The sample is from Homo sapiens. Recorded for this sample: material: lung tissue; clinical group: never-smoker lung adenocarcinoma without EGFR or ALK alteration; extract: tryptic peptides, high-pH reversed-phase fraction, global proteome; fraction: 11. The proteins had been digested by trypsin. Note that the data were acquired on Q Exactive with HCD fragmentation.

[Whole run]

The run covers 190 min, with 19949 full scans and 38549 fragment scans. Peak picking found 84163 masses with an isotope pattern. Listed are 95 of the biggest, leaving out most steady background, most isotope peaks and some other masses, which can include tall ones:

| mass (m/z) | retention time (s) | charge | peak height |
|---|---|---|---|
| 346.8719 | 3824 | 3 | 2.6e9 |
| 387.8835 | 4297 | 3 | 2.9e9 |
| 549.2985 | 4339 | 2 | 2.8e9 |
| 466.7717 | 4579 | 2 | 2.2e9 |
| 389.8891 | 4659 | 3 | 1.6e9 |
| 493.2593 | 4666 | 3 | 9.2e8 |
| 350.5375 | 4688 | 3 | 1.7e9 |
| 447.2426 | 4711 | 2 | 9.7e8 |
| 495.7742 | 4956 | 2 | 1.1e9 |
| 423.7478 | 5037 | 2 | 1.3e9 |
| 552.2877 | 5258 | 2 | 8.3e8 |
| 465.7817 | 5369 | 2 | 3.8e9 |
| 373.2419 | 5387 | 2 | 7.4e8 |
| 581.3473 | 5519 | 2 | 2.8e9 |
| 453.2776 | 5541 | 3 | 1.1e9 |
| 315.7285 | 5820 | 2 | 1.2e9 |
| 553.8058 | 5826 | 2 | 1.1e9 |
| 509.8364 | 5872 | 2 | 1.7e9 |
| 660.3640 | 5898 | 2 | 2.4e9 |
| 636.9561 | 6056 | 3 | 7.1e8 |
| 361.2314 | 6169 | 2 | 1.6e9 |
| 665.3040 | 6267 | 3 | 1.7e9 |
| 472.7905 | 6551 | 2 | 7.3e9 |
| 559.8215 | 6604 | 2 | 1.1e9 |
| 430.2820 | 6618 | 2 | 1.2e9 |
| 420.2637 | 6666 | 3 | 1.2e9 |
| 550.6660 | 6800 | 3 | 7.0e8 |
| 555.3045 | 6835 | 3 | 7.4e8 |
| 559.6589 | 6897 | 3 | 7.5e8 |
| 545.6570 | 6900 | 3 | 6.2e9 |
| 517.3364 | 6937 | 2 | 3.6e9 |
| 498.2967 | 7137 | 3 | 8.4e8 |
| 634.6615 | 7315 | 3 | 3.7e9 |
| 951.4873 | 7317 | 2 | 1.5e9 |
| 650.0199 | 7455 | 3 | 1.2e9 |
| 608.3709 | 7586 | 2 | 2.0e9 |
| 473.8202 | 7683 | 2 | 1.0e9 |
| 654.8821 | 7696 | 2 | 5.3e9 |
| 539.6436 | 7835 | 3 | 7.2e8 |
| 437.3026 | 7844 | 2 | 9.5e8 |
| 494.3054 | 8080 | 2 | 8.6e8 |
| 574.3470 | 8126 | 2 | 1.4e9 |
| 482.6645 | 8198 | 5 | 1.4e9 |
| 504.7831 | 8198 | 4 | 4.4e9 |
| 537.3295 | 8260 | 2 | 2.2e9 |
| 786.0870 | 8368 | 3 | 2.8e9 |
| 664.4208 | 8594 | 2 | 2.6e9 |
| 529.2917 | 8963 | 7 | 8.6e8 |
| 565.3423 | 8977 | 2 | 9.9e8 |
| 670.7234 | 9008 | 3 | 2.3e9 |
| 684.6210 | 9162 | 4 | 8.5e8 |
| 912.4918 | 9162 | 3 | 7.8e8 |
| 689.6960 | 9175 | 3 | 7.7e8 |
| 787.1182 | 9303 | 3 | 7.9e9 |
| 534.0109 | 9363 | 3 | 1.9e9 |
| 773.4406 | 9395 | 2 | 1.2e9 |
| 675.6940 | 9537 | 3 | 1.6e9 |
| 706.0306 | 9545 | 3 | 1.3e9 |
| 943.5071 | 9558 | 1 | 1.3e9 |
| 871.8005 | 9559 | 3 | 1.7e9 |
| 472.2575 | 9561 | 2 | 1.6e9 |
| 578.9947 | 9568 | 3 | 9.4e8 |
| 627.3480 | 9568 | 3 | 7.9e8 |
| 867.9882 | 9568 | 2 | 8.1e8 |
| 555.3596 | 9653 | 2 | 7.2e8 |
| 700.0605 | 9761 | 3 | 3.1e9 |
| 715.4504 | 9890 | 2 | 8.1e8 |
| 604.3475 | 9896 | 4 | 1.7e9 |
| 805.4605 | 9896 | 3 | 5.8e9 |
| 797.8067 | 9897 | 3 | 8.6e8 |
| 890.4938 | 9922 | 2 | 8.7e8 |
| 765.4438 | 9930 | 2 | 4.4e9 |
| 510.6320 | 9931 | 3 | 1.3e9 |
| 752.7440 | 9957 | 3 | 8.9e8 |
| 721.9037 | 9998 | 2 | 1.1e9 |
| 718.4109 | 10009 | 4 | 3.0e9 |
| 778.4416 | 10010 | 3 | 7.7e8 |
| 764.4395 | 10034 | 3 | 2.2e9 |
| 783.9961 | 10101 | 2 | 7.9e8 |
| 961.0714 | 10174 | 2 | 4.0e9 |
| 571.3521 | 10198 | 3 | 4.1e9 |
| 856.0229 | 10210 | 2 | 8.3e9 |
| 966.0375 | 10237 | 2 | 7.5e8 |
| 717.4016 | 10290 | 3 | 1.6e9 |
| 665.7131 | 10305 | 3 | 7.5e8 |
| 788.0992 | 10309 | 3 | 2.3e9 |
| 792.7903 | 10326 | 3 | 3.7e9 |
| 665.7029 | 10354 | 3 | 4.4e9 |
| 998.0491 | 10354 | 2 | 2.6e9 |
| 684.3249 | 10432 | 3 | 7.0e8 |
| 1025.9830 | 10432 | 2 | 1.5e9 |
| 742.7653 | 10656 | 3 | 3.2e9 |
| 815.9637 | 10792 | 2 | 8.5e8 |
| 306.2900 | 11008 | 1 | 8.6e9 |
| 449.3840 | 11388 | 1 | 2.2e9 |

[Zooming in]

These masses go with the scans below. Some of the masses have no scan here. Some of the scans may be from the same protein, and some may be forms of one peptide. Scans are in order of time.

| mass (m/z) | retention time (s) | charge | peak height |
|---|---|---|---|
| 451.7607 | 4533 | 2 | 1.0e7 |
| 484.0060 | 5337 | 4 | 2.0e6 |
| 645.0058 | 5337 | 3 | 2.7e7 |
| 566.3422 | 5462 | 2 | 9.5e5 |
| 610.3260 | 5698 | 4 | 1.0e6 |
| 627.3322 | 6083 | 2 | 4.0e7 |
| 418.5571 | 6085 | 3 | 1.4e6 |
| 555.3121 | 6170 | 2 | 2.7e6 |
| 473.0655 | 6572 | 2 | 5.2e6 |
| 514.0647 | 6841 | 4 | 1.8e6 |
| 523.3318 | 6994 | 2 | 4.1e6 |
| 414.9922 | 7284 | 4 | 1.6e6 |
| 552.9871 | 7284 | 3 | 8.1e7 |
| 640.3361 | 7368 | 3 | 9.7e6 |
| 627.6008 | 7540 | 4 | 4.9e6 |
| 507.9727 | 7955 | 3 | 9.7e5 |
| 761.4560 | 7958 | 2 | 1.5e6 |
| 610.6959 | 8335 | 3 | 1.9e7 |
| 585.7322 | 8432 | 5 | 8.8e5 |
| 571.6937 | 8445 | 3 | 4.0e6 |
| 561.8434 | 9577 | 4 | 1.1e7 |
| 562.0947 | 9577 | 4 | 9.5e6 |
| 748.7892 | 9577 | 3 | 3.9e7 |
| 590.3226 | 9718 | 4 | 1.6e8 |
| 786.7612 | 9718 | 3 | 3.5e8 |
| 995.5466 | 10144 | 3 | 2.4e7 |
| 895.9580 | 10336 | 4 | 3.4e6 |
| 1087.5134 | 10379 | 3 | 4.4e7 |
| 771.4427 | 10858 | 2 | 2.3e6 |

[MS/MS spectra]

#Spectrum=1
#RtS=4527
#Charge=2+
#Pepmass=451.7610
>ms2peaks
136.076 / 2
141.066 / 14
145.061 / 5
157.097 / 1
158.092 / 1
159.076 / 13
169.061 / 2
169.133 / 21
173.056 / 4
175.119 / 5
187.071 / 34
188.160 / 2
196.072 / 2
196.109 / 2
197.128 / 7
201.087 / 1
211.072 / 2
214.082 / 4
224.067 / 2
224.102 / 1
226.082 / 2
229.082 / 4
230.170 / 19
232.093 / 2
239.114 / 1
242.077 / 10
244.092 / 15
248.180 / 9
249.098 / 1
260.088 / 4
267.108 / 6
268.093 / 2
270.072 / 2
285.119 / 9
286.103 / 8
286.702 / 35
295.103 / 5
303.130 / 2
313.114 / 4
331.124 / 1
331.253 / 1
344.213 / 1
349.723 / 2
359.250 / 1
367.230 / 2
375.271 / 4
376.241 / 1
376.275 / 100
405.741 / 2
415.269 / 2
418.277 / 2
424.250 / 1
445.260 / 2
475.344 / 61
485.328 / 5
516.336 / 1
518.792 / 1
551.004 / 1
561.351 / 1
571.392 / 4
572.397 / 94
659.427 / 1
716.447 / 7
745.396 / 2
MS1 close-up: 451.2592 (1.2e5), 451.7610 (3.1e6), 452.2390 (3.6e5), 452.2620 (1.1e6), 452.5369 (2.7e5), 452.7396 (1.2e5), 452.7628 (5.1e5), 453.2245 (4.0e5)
Putative peptide: ADGSPVK[TMT6plex] (confidence 95%)
Assigned peaks:
145.061 → int GS
159.076 → a2
169.061 → b2-H2O
169.133 → int PV-CO
173.056 → int DG
187.071 → b2
197.128 → int PV
226.082 → b3-H2O
230.170 → tag ion
242.077 → int DGS-H2O
244.092 → b3
260.088 → int DGS
303.130 → a4
313.114 → b4-H2O
331.124 → b4
349.723 → y5-H2O(2+)
359.250 → y1-NH3
376.275 → y1
475.344 → y2
572.397 → y3
659.427 → y4
716.447 → y5

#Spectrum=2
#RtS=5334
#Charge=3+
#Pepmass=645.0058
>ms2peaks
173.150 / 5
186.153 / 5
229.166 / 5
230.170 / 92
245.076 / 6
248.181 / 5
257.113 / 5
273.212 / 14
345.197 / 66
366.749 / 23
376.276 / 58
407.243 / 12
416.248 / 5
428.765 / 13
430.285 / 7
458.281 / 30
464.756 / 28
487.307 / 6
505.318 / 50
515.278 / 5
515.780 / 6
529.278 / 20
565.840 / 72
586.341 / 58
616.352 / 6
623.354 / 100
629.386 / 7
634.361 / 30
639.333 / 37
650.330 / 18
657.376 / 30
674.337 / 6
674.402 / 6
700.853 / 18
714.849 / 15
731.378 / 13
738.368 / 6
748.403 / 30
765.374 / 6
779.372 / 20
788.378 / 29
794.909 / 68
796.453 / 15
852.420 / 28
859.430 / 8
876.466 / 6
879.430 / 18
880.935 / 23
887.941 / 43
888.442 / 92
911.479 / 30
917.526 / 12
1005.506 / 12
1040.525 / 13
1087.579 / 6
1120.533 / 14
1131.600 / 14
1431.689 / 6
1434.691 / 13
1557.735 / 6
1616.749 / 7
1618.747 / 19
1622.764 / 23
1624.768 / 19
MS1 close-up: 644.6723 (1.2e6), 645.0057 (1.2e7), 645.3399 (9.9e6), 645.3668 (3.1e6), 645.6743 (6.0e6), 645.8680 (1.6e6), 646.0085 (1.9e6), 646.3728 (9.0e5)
Putative peptide: [TMT6plex]-DLQARDEQNEEK[TMT6plex] (confidence 99%)
Assigned peaks:
230.170 → tag ion
245.076 → int DE
345.197 → b1
376.276 → y1
407.243 → b5(2+)
430.285 → a2
458.281 → b2
464.756 → b6(2+)
487.307 → y2-H2O
505.318 → y2
529.278 → b7(2+)
586.341 → b3
616.352 → y3-H2O
629.386 → a4
634.361 → y3
639.333 → precursor-NH3(3+)
650.330 → b9(2+)
657.376 → b4
674.337 → y9(2+)
714.849 → b10(2+)
731.378 → y4-NH3
738.368 → y10(2+)
748.403 → y4
779.372 → b11(2+)
794.909 → y11(2+)
796.453 → b5-NH3
859.430 → y5-NH3
876.466 → y5
911.479 → b6-NH3
1005.506 → y6
1040.525 → b7-NH3
1120.533 → y7
1557.735 → b11

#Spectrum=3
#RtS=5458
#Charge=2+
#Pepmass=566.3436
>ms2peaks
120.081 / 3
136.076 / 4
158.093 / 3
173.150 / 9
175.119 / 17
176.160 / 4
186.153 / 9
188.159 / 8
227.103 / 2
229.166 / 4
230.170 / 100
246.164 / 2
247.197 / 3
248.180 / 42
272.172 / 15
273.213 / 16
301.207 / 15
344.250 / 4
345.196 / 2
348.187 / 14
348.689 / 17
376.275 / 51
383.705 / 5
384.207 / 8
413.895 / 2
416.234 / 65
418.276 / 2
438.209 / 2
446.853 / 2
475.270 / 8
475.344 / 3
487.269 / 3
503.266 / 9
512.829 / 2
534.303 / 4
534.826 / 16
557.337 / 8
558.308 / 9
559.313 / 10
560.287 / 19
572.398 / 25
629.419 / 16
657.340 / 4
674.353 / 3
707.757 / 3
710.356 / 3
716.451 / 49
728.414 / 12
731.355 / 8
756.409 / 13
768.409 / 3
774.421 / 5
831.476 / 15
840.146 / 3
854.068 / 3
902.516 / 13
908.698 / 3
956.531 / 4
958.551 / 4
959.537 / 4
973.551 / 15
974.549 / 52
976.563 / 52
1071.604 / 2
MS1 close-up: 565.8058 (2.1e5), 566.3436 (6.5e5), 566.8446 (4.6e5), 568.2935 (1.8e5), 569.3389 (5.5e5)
Against scan 1, the neutral mass is about 229.17 Da heavier. Shared peaks include that scan's y1, y2, y3 and y5. Moved by the same mass: scan 1's b2 to 416.234, b4 to 560.287.
Putative peptide: [TMT6plex]-ADGSPVK[TMT6plex] (confidence 55%); [TMT6plex]-ADSGPVK[TMT6plex] (confidence 40%)
Two adjacent residues could be the other way round.
Assigned peaks under the best match:
230.170 → tag ion
273.213 → a1
301.207 → b1
376.275 → y1
416.234 → b2
475.344 → y2
557.337 → precursor-H2O(2+)
560.287 → b4
572.398 → y3
657.340 → b5
716.451 → y5
728.414 → a6
756.409 → b6
831.476 → y6

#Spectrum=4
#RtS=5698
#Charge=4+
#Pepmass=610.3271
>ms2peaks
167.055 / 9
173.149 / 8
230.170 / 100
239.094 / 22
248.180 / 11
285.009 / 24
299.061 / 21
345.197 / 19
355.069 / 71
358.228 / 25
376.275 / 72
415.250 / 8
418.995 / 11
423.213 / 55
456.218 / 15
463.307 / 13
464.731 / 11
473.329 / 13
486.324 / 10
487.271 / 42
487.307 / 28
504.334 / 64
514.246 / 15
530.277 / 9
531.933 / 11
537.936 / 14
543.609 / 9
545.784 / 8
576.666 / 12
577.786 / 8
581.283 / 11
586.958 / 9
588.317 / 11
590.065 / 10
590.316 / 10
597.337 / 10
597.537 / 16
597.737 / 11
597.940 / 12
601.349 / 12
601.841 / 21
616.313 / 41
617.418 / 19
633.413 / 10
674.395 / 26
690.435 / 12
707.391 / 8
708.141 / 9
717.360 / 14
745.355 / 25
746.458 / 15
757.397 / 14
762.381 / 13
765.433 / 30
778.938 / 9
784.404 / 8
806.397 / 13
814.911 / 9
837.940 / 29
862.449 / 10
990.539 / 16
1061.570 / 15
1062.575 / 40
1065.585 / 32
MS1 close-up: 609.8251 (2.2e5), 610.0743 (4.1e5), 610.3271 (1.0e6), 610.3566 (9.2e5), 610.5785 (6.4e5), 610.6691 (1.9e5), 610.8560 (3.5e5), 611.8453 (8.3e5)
Putative peptide: [TMT6plex]-QEEEM[Oxidation]QAK[TMT6plex]EDELQK[TMT6plex] (confidence 90%)
Assigned peaks:
230.170 → tag ion
358.228 → b1
376.275 → y1
486.324 → y2-H2O
487.271 → b2
487.307 → y2-NH3
504.334 → y2
588.317 → a3
616.313 → b3
617.418 → y3
674.395 → y7(2+)
717.360 → a4
745.355 → b4
746.458 → y4
765.433 → y9-NH3(2+)
990.539 → y6

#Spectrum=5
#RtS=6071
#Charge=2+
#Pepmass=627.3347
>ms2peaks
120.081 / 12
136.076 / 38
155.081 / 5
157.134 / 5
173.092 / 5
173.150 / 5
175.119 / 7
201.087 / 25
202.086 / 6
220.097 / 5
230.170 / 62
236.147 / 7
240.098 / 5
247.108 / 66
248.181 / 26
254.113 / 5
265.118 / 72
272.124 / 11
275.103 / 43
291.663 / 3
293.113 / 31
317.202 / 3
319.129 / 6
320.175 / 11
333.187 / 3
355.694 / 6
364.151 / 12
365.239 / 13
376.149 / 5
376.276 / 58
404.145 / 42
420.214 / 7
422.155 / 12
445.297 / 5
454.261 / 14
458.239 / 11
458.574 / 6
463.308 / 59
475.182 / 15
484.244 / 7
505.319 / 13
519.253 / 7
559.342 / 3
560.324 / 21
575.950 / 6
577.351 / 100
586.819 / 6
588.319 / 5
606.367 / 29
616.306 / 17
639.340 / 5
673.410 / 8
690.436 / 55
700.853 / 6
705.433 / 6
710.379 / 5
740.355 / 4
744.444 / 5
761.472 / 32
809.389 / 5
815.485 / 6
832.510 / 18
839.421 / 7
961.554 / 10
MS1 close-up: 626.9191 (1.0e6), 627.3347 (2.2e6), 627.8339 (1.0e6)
Putative peptide: EYEAALNSK[TMT6plex] (confidence 99%)
Assigned peaks:
136.076 → imm(Y)
173.092 → int EA-CO
201.087 → int EA
230.170 → tag ion
254.113 → int EAA-H2O
265.118 → a2
272.124 → int EAA
275.103 → b2-H2O
293.113 → b2
364.151 → int YEA
376.276 → y1
404.145 → b3-H2O
422.155 → b3
445.297 → y2-H2O
463.308 → y2
475.182 → b4-H2O
559.342 → y3-H2O
560.324 → y3-NH3
577.351 → y3
673.410 → y4-NH3
690.436 → y4
744.444 → y5-NH3
761.472 → y5
815.485 → y6-NH3
832.510 → y6
961.554 → y7

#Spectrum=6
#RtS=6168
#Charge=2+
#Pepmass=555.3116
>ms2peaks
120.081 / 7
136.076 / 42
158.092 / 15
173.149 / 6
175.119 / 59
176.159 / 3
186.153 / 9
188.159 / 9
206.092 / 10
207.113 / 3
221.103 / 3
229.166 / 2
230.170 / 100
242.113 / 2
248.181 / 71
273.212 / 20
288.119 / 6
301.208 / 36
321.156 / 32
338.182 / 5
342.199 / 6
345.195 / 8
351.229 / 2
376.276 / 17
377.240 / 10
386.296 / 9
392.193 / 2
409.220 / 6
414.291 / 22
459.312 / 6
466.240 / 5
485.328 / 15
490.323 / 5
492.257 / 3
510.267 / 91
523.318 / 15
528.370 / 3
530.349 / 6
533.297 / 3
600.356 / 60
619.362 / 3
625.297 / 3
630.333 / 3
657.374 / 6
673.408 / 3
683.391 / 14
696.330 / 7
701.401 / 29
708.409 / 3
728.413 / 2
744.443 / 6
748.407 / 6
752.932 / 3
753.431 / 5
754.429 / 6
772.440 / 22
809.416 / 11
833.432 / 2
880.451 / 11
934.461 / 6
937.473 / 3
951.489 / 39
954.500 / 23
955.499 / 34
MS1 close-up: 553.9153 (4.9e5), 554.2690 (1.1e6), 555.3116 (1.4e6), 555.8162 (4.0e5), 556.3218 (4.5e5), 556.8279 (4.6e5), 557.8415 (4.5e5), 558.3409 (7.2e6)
Putative peptide: [TMT6plex]-AIADTAYR (confidence 99%)
Assigned peaks:
136.076 → imm(Y)
158.092 → y1-NH3
175.119 → y1
230.170 → tag ion
273.212 → a1
288.119 → int ADT
301.208 → b1
321.156 → y2-NH3
338.182 → y2
386.296 → a2
392.193 → y3-NH3
409.220 → y3
414.291 → b2
485.328 → b3
492.257 → y4-H2O
510.267 → y4
600.356 → b4
625.297 → y5
673.408 → a5
683.391 → b5-H2O
696.330 → y6
701.401 → b5
744.443 → a6
754.429 → b6-H2O
772.440 → b6
809.416 → y7

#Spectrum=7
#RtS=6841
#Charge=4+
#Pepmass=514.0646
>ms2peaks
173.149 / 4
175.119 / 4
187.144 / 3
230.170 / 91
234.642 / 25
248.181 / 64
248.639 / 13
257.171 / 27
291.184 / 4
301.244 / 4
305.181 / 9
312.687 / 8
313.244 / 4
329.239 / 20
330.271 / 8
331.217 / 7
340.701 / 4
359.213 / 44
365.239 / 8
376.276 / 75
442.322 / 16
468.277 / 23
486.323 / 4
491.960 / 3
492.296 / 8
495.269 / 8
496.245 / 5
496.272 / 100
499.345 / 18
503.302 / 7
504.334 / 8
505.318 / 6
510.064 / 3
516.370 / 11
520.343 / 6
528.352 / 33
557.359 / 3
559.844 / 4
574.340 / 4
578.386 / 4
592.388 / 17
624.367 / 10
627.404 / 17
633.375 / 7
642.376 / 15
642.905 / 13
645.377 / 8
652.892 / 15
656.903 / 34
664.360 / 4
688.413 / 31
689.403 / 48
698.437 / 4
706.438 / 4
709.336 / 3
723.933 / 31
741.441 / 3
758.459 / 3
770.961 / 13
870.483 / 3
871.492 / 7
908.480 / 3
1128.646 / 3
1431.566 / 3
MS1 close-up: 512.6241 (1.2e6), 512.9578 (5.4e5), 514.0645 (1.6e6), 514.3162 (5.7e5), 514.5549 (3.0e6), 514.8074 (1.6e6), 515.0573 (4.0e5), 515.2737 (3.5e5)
Putative peptide: [TMT6plex]-VLGQAK[TMT6plex]QEVEHK[TMT6plex] (confidence 99%)
Assigned peaks:
230.170 → tag ion
257.171 → y2(2+)
301.244 → a1
312.687 → y3-H2O(2+)
329.239 → b1
376.276 → y1
442.322 → b2
499.345 → b3
528.352 → b6(2+)
557.359 → int QAK[TMT6plex]
592.388 → b7(2+)
624.367 → y3-H2O
627.404 → b4
642.376 → y3
656.903 → b8(2+)
698.437 → b5
706.438 → b9(2+)
741.441 → y4
770.961 → b10(2+)
870.483 → y5

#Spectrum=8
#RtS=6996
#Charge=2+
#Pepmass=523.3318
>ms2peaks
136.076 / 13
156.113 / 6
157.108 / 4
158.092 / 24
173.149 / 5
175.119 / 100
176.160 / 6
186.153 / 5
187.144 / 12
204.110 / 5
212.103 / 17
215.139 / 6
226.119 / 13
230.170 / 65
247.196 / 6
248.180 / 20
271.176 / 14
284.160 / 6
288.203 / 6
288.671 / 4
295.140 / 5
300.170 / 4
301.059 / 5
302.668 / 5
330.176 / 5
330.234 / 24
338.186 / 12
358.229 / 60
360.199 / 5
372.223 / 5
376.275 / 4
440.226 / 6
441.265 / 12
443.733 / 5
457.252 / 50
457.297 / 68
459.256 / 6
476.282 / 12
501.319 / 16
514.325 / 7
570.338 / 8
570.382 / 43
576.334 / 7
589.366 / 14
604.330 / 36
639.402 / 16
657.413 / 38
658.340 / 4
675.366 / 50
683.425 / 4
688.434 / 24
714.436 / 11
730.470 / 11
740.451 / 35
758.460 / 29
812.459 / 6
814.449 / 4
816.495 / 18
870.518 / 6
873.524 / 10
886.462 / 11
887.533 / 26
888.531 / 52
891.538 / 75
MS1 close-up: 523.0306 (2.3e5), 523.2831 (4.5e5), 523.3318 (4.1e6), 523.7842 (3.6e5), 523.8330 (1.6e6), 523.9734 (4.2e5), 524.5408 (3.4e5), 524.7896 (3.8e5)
Putative peptide: [TMT6plex]-QVLSTLR (confidence 99%)
Assigned peaks:
157.108 → y1-H2O
158.092 → y1-NH3
175.119 → y1
187.144 → int TL-CO
215.139 → int TL
230.170 → tag ion
271.176 → y2-NH3
288.203 → y2
330.234 → a1
358.229 → b1
372.223 → y3-NH3
457.297 → b2
459.256 → y4-NH3
476.282 → y4
514.325 → precursor-H2O(2+)
570.382 → b3
589.366 → y5
639.402 → b4-H2O
657.413 → b4
688.434 → y6
730.470 → a5
740.451 → b5-H2O
758.460 → b5

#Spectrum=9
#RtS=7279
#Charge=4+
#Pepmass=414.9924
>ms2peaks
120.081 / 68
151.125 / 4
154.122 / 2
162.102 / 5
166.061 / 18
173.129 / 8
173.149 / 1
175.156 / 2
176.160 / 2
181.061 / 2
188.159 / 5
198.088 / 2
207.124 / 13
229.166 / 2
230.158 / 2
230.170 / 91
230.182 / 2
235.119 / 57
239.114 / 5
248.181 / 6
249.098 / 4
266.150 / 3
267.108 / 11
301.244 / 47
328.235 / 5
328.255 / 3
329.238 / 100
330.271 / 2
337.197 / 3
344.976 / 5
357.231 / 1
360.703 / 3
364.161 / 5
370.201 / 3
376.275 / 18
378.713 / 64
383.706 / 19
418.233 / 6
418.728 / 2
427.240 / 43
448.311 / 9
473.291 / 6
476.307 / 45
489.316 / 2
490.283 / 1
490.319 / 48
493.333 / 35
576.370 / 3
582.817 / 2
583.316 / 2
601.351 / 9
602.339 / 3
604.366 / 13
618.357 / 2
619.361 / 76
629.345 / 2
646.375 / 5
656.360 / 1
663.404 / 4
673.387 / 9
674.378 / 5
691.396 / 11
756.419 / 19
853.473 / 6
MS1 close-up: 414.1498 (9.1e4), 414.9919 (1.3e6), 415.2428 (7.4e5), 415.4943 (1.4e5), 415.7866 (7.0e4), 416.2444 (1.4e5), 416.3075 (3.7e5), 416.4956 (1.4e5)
Putative peptide: [TMT6plex]-VFQSLPHENK[TMT6plex] (confidence 99%)
Assigned peaks:
120.081 → imm(F)
207.124 → int PH-CO
230.170 → tag ion
235.119 → int PH
239.114 → int HE-CO
249.098 → int HE-H2O
267.108 → int HE
301.244 → a1
329.238 → b1
364.161 → int PHE
370.201 → y4-NH3(2+)
376.275 → y1
378.713 → y4(2+)
418.233 → y5-H2O(2+)
418.728 → y5-NH3(2+)
427.240 → y5(2+)
448.311 → a2
473.291 → y2-NH3
476.307 → b2
490.319 → y2
576.370 → a3
582.817 → y8-NH3(2+)
583.316 → y8-NH3(2+) M+1
601.351 → y3-H2O
602.339 → y3-NH3
604.366 → b3
619.361 → y3
663.404 → a4
673.387 → b4-H2O
691.396 → b4
756.419 → y4
853.473 → y5

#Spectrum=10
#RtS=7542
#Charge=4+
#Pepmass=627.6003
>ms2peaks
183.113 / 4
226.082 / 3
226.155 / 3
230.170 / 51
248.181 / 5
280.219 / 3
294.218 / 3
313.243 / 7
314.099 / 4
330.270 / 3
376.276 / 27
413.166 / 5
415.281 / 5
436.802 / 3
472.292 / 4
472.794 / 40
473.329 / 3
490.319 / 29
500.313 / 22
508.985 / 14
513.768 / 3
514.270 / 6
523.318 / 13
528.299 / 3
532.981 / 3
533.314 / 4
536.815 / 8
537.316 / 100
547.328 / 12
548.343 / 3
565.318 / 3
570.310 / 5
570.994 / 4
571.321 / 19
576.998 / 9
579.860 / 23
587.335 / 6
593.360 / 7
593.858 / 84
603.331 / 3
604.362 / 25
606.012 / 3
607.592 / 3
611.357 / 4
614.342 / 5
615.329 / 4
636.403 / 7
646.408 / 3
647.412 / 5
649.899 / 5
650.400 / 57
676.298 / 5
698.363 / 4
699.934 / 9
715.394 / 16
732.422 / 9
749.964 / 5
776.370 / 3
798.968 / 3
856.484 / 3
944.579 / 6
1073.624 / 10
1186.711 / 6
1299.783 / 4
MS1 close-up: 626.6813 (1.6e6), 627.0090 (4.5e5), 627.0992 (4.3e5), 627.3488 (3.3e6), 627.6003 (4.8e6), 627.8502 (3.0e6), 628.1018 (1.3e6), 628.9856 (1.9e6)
Putative peptide: [TMT6plex]-K[TMT6plex]LEDEILVM[Oxidation]DDQNNK[TMT6plex] (confidence 90%)
Assigned peaks:
230.170 → tag ion
294.218 → b1(2+)
376.276 → y1
415.281 → b3(2+)
472.794 → b4(2+)
490.319 → y2
537.316 → b5(2+)
587.335 → y3-NH3
593.858 → b6(2+)
604.362 → y3
650.400 → b7(2+)
699.934 → b8(2+)
715.394 → y4-NH3
732.422 → y4
944.579 → b4
1073.624 → b5
1186.711 → b6
1299.783 → b7

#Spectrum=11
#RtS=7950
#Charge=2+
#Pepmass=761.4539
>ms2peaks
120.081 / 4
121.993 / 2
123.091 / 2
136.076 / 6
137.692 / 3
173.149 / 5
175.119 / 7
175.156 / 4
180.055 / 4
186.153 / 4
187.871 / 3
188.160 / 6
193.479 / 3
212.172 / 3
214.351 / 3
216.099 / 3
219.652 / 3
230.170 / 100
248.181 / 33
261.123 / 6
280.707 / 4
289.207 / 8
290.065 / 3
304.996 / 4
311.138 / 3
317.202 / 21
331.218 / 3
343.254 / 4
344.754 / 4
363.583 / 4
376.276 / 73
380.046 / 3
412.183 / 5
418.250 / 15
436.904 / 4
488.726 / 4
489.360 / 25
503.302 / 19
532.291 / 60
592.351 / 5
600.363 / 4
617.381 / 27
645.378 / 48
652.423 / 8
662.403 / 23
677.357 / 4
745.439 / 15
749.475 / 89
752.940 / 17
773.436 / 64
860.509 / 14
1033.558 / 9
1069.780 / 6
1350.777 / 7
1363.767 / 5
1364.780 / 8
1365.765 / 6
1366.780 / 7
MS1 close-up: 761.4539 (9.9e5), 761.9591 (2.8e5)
Putative peptide: [TMT6plex]-STNLQPYIK[TMT6plex] (confidence 99%)
Assigned peaks:
136.076 → imm(Y)
216.099 → int TN
230.170 → tag ion
261.123 → int PY
289.207 → a1
317.202 → b1
376.276 → y1
418.250 → b2
489.360 → y2
532.291 → b3
617.381 → a4
645.378 → b4
652.423 → y3
745.439 → a5
749.475 → y4
752.940 → precursor-NH3(2+)
773.436 → b5
860.509 → y5-NH3
1033.558 → b7

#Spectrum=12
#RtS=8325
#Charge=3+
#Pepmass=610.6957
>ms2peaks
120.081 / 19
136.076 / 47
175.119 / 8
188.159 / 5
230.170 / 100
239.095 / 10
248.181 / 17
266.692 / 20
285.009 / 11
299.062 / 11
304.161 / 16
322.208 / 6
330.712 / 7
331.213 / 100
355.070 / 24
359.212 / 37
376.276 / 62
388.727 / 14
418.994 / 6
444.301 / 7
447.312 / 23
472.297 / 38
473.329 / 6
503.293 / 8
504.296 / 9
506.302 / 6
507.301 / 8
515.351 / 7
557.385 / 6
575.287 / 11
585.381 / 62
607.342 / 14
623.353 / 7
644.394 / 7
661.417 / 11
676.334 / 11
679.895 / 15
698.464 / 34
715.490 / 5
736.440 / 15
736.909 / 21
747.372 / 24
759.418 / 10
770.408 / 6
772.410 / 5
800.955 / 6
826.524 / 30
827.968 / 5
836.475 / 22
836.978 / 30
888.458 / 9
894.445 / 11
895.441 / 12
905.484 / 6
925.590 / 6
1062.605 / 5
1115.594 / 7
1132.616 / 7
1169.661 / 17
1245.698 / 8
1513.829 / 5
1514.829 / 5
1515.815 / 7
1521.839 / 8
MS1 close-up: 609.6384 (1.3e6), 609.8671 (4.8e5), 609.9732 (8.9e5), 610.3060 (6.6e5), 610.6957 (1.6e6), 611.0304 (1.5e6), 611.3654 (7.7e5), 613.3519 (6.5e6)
Putative peptide: [TMT6plex]-EILLQVEDERK[TMT6plex] (confidence 99%)
Assigned peaks:
230.170 → tag ion
266.692 → y2(2+)
322.208 → y3-H2O(2+)
331.213 → y3(2+)
359.212 → b1
376.276 → y1
388.727 → y4(2+)
444.301 → a2
472.297 → b2
515.351 → y2-NH3
557.385 → a3
585.381 → b3
623.353 → y8(2+)
644.394 → y3-NH3
661.417 → y3
679.895 → y9(2+)
698.464 → b4
736.440 → y10(2+)
759.418 → y4-NH3
826.524 → b5
888.458 → y5-NH3
905.484 → y5
925.590 → b6
1115.594 → y7-NH3
1132.616 → y7
1169.661 → b8
1245.698 → y8

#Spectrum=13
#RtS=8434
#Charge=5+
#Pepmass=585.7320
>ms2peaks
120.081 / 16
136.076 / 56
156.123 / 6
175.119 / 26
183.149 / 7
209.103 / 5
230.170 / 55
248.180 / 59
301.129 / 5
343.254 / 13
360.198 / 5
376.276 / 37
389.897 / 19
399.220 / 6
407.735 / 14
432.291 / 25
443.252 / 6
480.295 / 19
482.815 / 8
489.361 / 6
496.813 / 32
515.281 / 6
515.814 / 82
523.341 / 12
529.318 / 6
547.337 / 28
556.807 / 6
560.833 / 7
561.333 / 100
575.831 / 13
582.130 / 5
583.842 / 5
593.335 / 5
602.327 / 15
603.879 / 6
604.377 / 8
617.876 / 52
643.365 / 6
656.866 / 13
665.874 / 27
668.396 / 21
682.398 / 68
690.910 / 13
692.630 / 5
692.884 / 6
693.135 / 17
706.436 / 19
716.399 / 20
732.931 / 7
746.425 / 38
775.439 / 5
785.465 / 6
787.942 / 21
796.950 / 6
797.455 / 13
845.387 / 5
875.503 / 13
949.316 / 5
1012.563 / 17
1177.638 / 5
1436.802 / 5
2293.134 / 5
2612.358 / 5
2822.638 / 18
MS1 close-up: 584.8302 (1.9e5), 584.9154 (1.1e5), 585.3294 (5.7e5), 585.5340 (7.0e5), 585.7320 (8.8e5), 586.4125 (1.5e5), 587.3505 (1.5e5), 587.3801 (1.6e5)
Putative peptide: [TMT6plex]-LYK[TMT6plex]EELEQTYHAK[TMT6plex]LENAR picked at isotope +2 (confidence 99%)
Assigned peaks:
136.076 → imm(Y)
175.119 → y1
209.103 → int HA
230.170 → tag ion
301.129 → int YH
343.254 → b1
360.198 → y3
389.897 → y8(3+)
432.291 → b3(2+)
480.295 → y6(2+)
496.813 → b4(2+)
515.814 → y7(2+)
561.333 → b5(2+)
575.831 → y8-NH3(2+)
602.327 → y5
617.876 → b6(2+)
656.866 → y9-H2O(2+)
665.874 → y9(2+)
682.398 → b7(2+)
716.399 → y10(2+)
746.425 → b8(2+)
787.942 → b9-H2O(2+)
796.950 → b9(2+)
797.455 → b9(2+) M+1

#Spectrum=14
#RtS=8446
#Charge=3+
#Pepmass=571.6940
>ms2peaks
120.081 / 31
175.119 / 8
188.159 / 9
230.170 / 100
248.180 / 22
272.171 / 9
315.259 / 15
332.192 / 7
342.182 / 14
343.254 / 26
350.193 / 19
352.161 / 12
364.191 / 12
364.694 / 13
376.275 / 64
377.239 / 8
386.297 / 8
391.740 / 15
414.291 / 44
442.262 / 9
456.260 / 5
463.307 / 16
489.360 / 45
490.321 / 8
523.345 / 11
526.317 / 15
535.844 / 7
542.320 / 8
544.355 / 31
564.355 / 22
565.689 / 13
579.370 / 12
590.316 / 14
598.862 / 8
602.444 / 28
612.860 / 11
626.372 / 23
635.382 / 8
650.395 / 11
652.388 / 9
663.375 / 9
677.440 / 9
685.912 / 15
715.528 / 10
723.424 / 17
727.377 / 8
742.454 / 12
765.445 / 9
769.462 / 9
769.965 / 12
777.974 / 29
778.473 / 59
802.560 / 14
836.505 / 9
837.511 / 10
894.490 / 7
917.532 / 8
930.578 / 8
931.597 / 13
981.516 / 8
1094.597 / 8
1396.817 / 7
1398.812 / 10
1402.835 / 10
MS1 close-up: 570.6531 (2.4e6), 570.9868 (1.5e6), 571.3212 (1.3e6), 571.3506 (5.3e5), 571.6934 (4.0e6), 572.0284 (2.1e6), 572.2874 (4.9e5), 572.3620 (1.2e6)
Putative peptide: [TMT6plex]-LAPDRESLLLK[TMT6plex] (confidence 99%)
Assigned peaks:
230.170 → tag ion
315.259 → a1
343.254 → b1
376.275 → y1
386.297 → a2
391.740 → b5(2+)
414.291 → b2
456.260 → b6(2+)
489.360 → y2
535.844 → y7-NH3(2+)
544.355 → y7(2+)
565.689 → precursor-H2O(3+)
602.444 → y3
612.860 → b9(2+)
626.372 → b4
650.395 → y9(2+)
685.912 → y10(2+)
715.528 → y4
765.445 → b5-NH3
802.560 → y5
894.490 → b6-NH3
931.597 → y6
981.516 → b7-NH3
1094.597 → b8-NH3

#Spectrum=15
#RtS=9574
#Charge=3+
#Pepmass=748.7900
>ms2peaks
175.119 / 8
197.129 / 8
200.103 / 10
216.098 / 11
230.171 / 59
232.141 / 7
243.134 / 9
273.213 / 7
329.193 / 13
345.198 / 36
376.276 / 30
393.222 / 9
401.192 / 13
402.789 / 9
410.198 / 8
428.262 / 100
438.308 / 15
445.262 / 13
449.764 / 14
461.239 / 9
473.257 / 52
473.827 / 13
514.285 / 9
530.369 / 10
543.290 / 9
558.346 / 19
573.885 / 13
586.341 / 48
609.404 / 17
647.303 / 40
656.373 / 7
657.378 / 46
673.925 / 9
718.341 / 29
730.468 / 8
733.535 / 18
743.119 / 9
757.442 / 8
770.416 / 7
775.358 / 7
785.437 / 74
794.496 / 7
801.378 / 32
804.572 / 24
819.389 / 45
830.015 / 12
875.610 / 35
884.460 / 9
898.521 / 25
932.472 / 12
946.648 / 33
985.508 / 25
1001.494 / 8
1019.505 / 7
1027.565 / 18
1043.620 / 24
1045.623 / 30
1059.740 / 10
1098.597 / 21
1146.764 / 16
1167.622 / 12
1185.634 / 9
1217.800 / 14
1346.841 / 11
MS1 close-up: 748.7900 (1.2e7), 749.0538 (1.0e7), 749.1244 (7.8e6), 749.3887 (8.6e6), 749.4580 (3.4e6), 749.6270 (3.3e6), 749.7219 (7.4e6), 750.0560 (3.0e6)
Putative peptide: [TMT6plex]-DQIAQLEASLAAAK[TMT6plex]K[TMT6plex] (confidence 99%)
Assigned peaks:
200.103 → int AQ
230.171 → tag ion
243.134 → int LE
345.198 → b1
376.276 → y1
402.789 → y3(2+)
438.308 → y4(2+)
445.262 → a2
473.257 → b2
473.827 → y5(2+)
530.369 → y6(2+)
558.346 → a3
573.885 → y7(2+)
586.341 → b3
609.404 → y8(2+)
657.378 → b4
673.925 → y9(2+)
730.468 → y10(2+)
733.535 → y2
743.119 → precursor-NH3(3+)
757.442 → a5
785.437 → b5
794.496 → y11(2+)
804.572 → y3
830.015 → y12(2+)
875.610 → y4
898.521 → b6
946.648 → y5
1027.565 → b7
1059.740 → y6
1098.597 → b8
1146.764 → y7
1167.622 → b9-H2O
1185.634 → b9
1217.800 → y8
1346.841 → y9
Further peaks fit a co-eluting peptide: [TMT6plex]-AC[Carbamidomethyl]ADATLSQITNNIDPVGR/3 at m/z 749.05, with y1 175.119, y2 232.141, y4 428.262, b2 461.239, y5 543.290, b4 647.303, y6 656.373, b5 718.341, y7 770.416, b6 819.389, y8 884.460, b7 932.472, y9 985.508, b8 1019.505

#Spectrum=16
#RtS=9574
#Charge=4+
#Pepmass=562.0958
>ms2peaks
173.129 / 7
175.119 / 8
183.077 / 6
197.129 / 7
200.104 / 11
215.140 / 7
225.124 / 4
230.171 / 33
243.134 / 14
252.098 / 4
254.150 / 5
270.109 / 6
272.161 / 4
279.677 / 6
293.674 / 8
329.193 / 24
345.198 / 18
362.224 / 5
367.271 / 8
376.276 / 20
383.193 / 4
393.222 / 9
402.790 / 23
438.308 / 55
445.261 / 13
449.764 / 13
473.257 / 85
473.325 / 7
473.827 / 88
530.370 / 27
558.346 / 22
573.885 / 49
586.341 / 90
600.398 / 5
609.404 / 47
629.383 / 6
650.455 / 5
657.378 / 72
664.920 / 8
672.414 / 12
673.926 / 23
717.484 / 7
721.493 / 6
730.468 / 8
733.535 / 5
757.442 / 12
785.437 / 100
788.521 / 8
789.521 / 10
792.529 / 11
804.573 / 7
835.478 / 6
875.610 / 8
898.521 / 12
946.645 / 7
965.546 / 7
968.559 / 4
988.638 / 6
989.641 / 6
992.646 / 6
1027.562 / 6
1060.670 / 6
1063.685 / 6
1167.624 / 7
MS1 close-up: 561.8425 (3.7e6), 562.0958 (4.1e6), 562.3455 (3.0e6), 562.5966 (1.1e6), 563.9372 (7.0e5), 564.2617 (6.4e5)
Putative peptide: [TMT6plex]-DQIAQLEASLAAAK[TMT6plex]K[TMT6plex] picked at isotope +1 (confidence 99%)
Assigned peaks:
200.104 → int AQ
215.140 → int LE-CO
225.124 → int LE-H2O
230.171 → tag ion
243.134 → int LE
254.150 → int ASL-H2O
272.161 → int ASL
345.198 → b1
367.271 → y2(2+)
376.276 → y1
402.790 → y3(2+)
438.308 → y4(2+)
445.261 → a2
473.257 → b2
473.827 → y5(2+)
530.370 → y6(2+)
558.346 → a3
573.885 → y7(2+)
586.341 → b3
600.398 → y8-H2O(2+)
609.404 → y8(2+)
629.383 → a4
657.378 → b4
664.920 → y9-H2O(2+)
673.926 → y9(2+)
730.468 → y10(2+)
733.535 → y2
757.442 → a5
785.437 → b5
804.573 → y3
875.610 → y4
898.521 → b6
946.645 → y5
1027.562 → b7
1167.624 → b9-H2O

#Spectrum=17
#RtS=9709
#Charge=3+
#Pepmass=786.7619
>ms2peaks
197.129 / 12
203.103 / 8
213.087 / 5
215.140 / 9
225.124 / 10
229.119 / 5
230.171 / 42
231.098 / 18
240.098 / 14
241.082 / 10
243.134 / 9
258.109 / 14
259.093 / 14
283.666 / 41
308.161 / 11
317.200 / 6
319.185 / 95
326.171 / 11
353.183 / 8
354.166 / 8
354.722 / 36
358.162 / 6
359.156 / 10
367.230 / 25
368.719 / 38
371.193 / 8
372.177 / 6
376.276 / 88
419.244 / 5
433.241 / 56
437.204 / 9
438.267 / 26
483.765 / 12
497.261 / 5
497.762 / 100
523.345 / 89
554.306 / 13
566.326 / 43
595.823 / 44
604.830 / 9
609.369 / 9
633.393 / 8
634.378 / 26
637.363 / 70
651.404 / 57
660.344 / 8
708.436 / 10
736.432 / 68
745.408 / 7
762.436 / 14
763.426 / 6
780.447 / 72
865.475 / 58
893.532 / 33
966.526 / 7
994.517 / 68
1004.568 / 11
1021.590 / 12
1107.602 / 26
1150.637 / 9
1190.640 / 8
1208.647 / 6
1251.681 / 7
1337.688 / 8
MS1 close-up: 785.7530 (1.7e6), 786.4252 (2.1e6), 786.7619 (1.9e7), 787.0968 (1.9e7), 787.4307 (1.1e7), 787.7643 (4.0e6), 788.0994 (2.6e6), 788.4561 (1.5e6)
Putative peptide: [TMT6plex]-HAQAVEELTEQLEQFK[TMT6plex] (confidence 99%)
Assigned peaks:
197.129 → int LT-H2O
203.103 → int TE-CO
213.087 → int TE-H2O
215.140 → int LT
225.124 → int EL-H2O
229.119 → int VE
230.171 → tag ion
231.098 → int TE
240.098 → int EQ-H2O
241.082 → int EE-H2O
243.134 → int EL
258.109 → int EQ
259.093 → int EE
283.666 → b3(2+)
319.185 → b4(2+)
353.183 → int EQL-H2O
354.166 → int EEL-H2O
358.162 → int VEE
359.156 → int TEQ
367.230 → b1
368.719 → b5(2+)
371.193 → int EQL
372.177 → int EEL
376.276 → y1
433.241 → b6(2+)
438.267 → b2
497.762 → b7(2+)
523.345 → y2
554.306 → b8(2+)
566.326 → b3
595.823 → b9-H2O(2+)
604.830 → b9(2+)
609.369 → a4
633.393 → y3-H2O
634.378 → y3-NH3
637.363 → b4
651.404 → y3
660.344 → b10-H2O(2+)
708.436 → a5
736.432 → b5
762.436 → y4-H2O
763.426 → y4-NH3
780.447 → y4
865.475 → b6
893.532 → y5
966.526 → a7
994.517 → b7
1004.568 → y6-NH3
1021.590 → y6
1107.602 → b8
1150.637 → y7
1190.640 → b9-H2O
1208.647 → b9
1251.681 → y8
1337.688 → b10

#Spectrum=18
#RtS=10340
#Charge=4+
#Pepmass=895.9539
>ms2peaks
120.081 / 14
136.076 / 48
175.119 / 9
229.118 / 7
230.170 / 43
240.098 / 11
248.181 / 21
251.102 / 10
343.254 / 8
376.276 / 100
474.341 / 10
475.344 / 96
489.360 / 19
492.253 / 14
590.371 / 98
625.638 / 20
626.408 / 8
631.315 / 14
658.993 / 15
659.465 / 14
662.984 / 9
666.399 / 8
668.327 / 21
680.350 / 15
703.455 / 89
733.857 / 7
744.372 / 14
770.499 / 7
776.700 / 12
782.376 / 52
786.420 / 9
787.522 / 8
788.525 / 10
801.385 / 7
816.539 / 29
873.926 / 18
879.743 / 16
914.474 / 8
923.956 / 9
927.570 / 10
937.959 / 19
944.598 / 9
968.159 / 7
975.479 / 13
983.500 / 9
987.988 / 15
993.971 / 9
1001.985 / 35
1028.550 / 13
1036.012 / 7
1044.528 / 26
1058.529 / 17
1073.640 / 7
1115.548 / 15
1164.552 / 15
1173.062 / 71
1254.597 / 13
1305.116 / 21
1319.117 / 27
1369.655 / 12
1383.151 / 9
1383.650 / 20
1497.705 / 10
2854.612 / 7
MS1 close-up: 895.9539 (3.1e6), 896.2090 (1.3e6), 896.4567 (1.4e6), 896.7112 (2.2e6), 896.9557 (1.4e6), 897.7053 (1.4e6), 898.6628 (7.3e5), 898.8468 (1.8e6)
Putative peptide: [TMT6plex]-EREMAEIRDQMQQQLNDYEQLLDVK[TMT6plex] (confidence 90%)
Assigned peaks:
136.076 → imm(Y)
229.118 → int LD
230.170 → tag ion
376.276 → y1
475.344 → y2
590.371 → y3
625.638 → b13(3+)
668.327 → b14(3+)
680.350 → b9(2+)
703.455 → y4
744.372 → b10(2+)
782.376 → b17(3+)
801.385 → b11-NH3(2+)
816.539 → y5
873.926 → b12(2+)
879.743 → b19(3+)
927.570 → y6-NH3
937.959 → b13(2+)
944.598 → y6
975.479 → b6
1001.985 → b14(2+)
1058.529 → b15(2+)
1073.640 → y7
1115.548 → b16(2+)
1164.552 → b17-NH3(2+)
1173.062 → b17(2+)
1254.597 → b18(2+)
1319.117 → b19(2+)
1383.151 → b20(2+)
1383.650 → b20(2+) M+1

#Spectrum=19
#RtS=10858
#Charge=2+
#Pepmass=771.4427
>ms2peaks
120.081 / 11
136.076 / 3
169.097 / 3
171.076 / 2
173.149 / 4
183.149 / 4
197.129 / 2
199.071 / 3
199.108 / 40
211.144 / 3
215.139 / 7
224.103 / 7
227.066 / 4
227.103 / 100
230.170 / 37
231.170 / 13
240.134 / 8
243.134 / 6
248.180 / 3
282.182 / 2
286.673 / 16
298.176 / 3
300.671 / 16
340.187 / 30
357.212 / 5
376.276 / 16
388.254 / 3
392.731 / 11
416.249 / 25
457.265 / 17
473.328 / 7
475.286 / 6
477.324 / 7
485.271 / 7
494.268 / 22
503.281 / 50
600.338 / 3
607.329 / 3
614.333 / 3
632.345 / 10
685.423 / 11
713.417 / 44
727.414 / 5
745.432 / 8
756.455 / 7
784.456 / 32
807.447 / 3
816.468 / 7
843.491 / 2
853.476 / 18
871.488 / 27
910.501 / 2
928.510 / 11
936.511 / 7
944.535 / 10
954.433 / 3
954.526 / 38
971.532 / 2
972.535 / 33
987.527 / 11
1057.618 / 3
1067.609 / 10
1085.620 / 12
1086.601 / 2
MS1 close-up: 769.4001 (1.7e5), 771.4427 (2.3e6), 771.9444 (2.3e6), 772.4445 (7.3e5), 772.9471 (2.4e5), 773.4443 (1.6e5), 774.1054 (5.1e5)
Putative peptide: [TMT6plex]-WSPIASTLPELV (confidence 99%)
Assigned peaks:
183.149 → int PI-CO
197.129 → int TL-H2O
199.108 → int PE-CO
211.144 → int PI
215.139 → int TL
227.103 → int PE
230.170 → tag ion
231.170 → y2
243.134 → int EL
282.182 → int PIA
298.176 → int SPI
340.187 → int LPE
388.254 → a1
416.249 → b1
457.265 → y4
475.286 → a2
485.271 → b2-H2O
503.281 → b2
600.338 → b3
685.423 → a4
713.417 → b4
756.455 → a5
784.456 → b5
843.491 → a6
853.476 → b6-H2O
871.488 → b6
944.535 → a7
954.526 → b7-H2O
972.535 → b7
1057.618 → a8
1067.609 → b8-H2O
1085.620 → b8

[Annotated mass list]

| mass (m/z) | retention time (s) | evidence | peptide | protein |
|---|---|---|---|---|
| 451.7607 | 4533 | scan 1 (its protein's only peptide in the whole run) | ADGSPVK[TMT6plex] | Immunoglobulin lambda-1 light chain (P0DOX8) (or a close relative) (rests on one peptide) |
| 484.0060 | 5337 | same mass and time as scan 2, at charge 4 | [TMT6plex]-DLQARDEQNEEK[TMT6plex] | MYH11 |
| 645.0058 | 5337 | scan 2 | [TMT6plex]-DLQARDEQNEEK[TMT6plex] | MYH11 |
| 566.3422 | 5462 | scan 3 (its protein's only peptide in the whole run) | [TMT6plex]-ADGSPVK[TMT6plex] (uncertain) | Immunoglobulin lambda-1 light chain (P0DOX8) (or a close relative), if the peptide is right (rests on one peptide) |
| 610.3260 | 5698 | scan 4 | [TMT6plex]-QEEEM[Oxidation]QAK[TMT6plex]EDELQK[TMT6plex] | MYH11 |
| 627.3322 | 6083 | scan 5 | EYEAALNSK[TMT6plex] | LMNB1 |
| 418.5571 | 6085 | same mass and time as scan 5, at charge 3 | EYEAALNSK[TMT6plex] | LMNB1 |
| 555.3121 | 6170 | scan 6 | [TMT6plex]-AIADTAYR | MYH11 |
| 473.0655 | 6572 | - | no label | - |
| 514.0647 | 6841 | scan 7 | [TMT6plex]-VLGQAK[TMT6plex]QEVEHK[TMT6plex] | MYH11 |
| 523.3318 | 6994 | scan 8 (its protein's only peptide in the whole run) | [TMT6plex]-QVLSTLR | ARMC6 (rests on one peptide) |
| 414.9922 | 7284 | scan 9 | [TMT6plex]-VFQSLPHENK[TMT6plex] | CSTB |
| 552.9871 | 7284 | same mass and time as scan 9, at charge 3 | [TMT6plex]-VFQSLPHENK[TMT6plex] | CSTB |
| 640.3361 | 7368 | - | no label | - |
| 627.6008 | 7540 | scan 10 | [TMT6plex]-K[TMT6plex]LEDEILVM[Oxidation]DDQNNK[TMT6plex] | MYH11 |
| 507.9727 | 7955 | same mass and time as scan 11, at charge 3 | [TMT6plex]-STNLQPYIK[TMT6plex] | ARHGAP5 |
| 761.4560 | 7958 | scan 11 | [TMT6plex]-STNLQPYIK[TMT6plex] | ARHGAP5 |
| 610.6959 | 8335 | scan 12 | [TMT6plex]-EILLQVEDERK[TMT6plex] | MYH11 |
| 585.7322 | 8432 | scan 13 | [TMT6plex]-LYK[TMT6plex]EELEQTYHAK[TMT6plex]LENAR picked at isotope +2 | LMNB1 |
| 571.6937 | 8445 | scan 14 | [TMT6plex]-LAPDRESLLLK[TMT6plex] | ARHGAP5 |
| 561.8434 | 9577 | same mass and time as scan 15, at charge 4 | [TMT6plex]-DQIAQLEASLAAAK[TMT6plex]K[TMT6plex] | LMNB1 |
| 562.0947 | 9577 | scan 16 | [TMT6plex]-DQIAQLEASLAAAK[TMT6plex]K[TMT6plex] picked at isotope +1 | LMNB1 |
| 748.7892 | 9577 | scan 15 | [TMT6plex]-DQIAQLEASLAAAK[TMT6plex]K[TMT6plex] | LMNB1 |
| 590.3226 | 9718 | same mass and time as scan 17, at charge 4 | [TMT6plex]-HAQAVEELTEQLEQFK[TMT6plex] | MYH11 |
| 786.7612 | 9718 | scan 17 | [TMT6plex]-HAQAVEELTEQLEQFK[TMT6plex] | MYH11 |
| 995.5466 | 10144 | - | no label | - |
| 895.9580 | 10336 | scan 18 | [TMT6plex]-EREMAEIRDQMQQQLNDYEQLLDVK[TMT6plex] | LMNB1 |
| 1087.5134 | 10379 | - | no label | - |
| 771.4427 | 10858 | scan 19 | [TMT6plex]-WSPIASTLPELV | DCTN2 |

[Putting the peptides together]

- Scans 2, 4, 6, 7, 10, 12 and 17: 7 peptides of Myosin-11 (MYH11, P35749). These scans cover residues 156-163, 850-863, 982-996, 1201-1216, 1242-1253, 1579-1590 and 1853-1863 of its 1972 residues.
- Scans 5, 13, 15, 16 and 18: 4 peptides of Lamin-B1 (LMNB1, P20700). These scans cover residues 137-145, 168-182, 259-276 and 343-367 of its 586 residues.
- Scans 11 and 14: 2 peptides of Rho GTPase-activating protein 5 (ARHGAP5, Q13017). These scans cover residues 109-117 and 534-544 of its 1502 residues.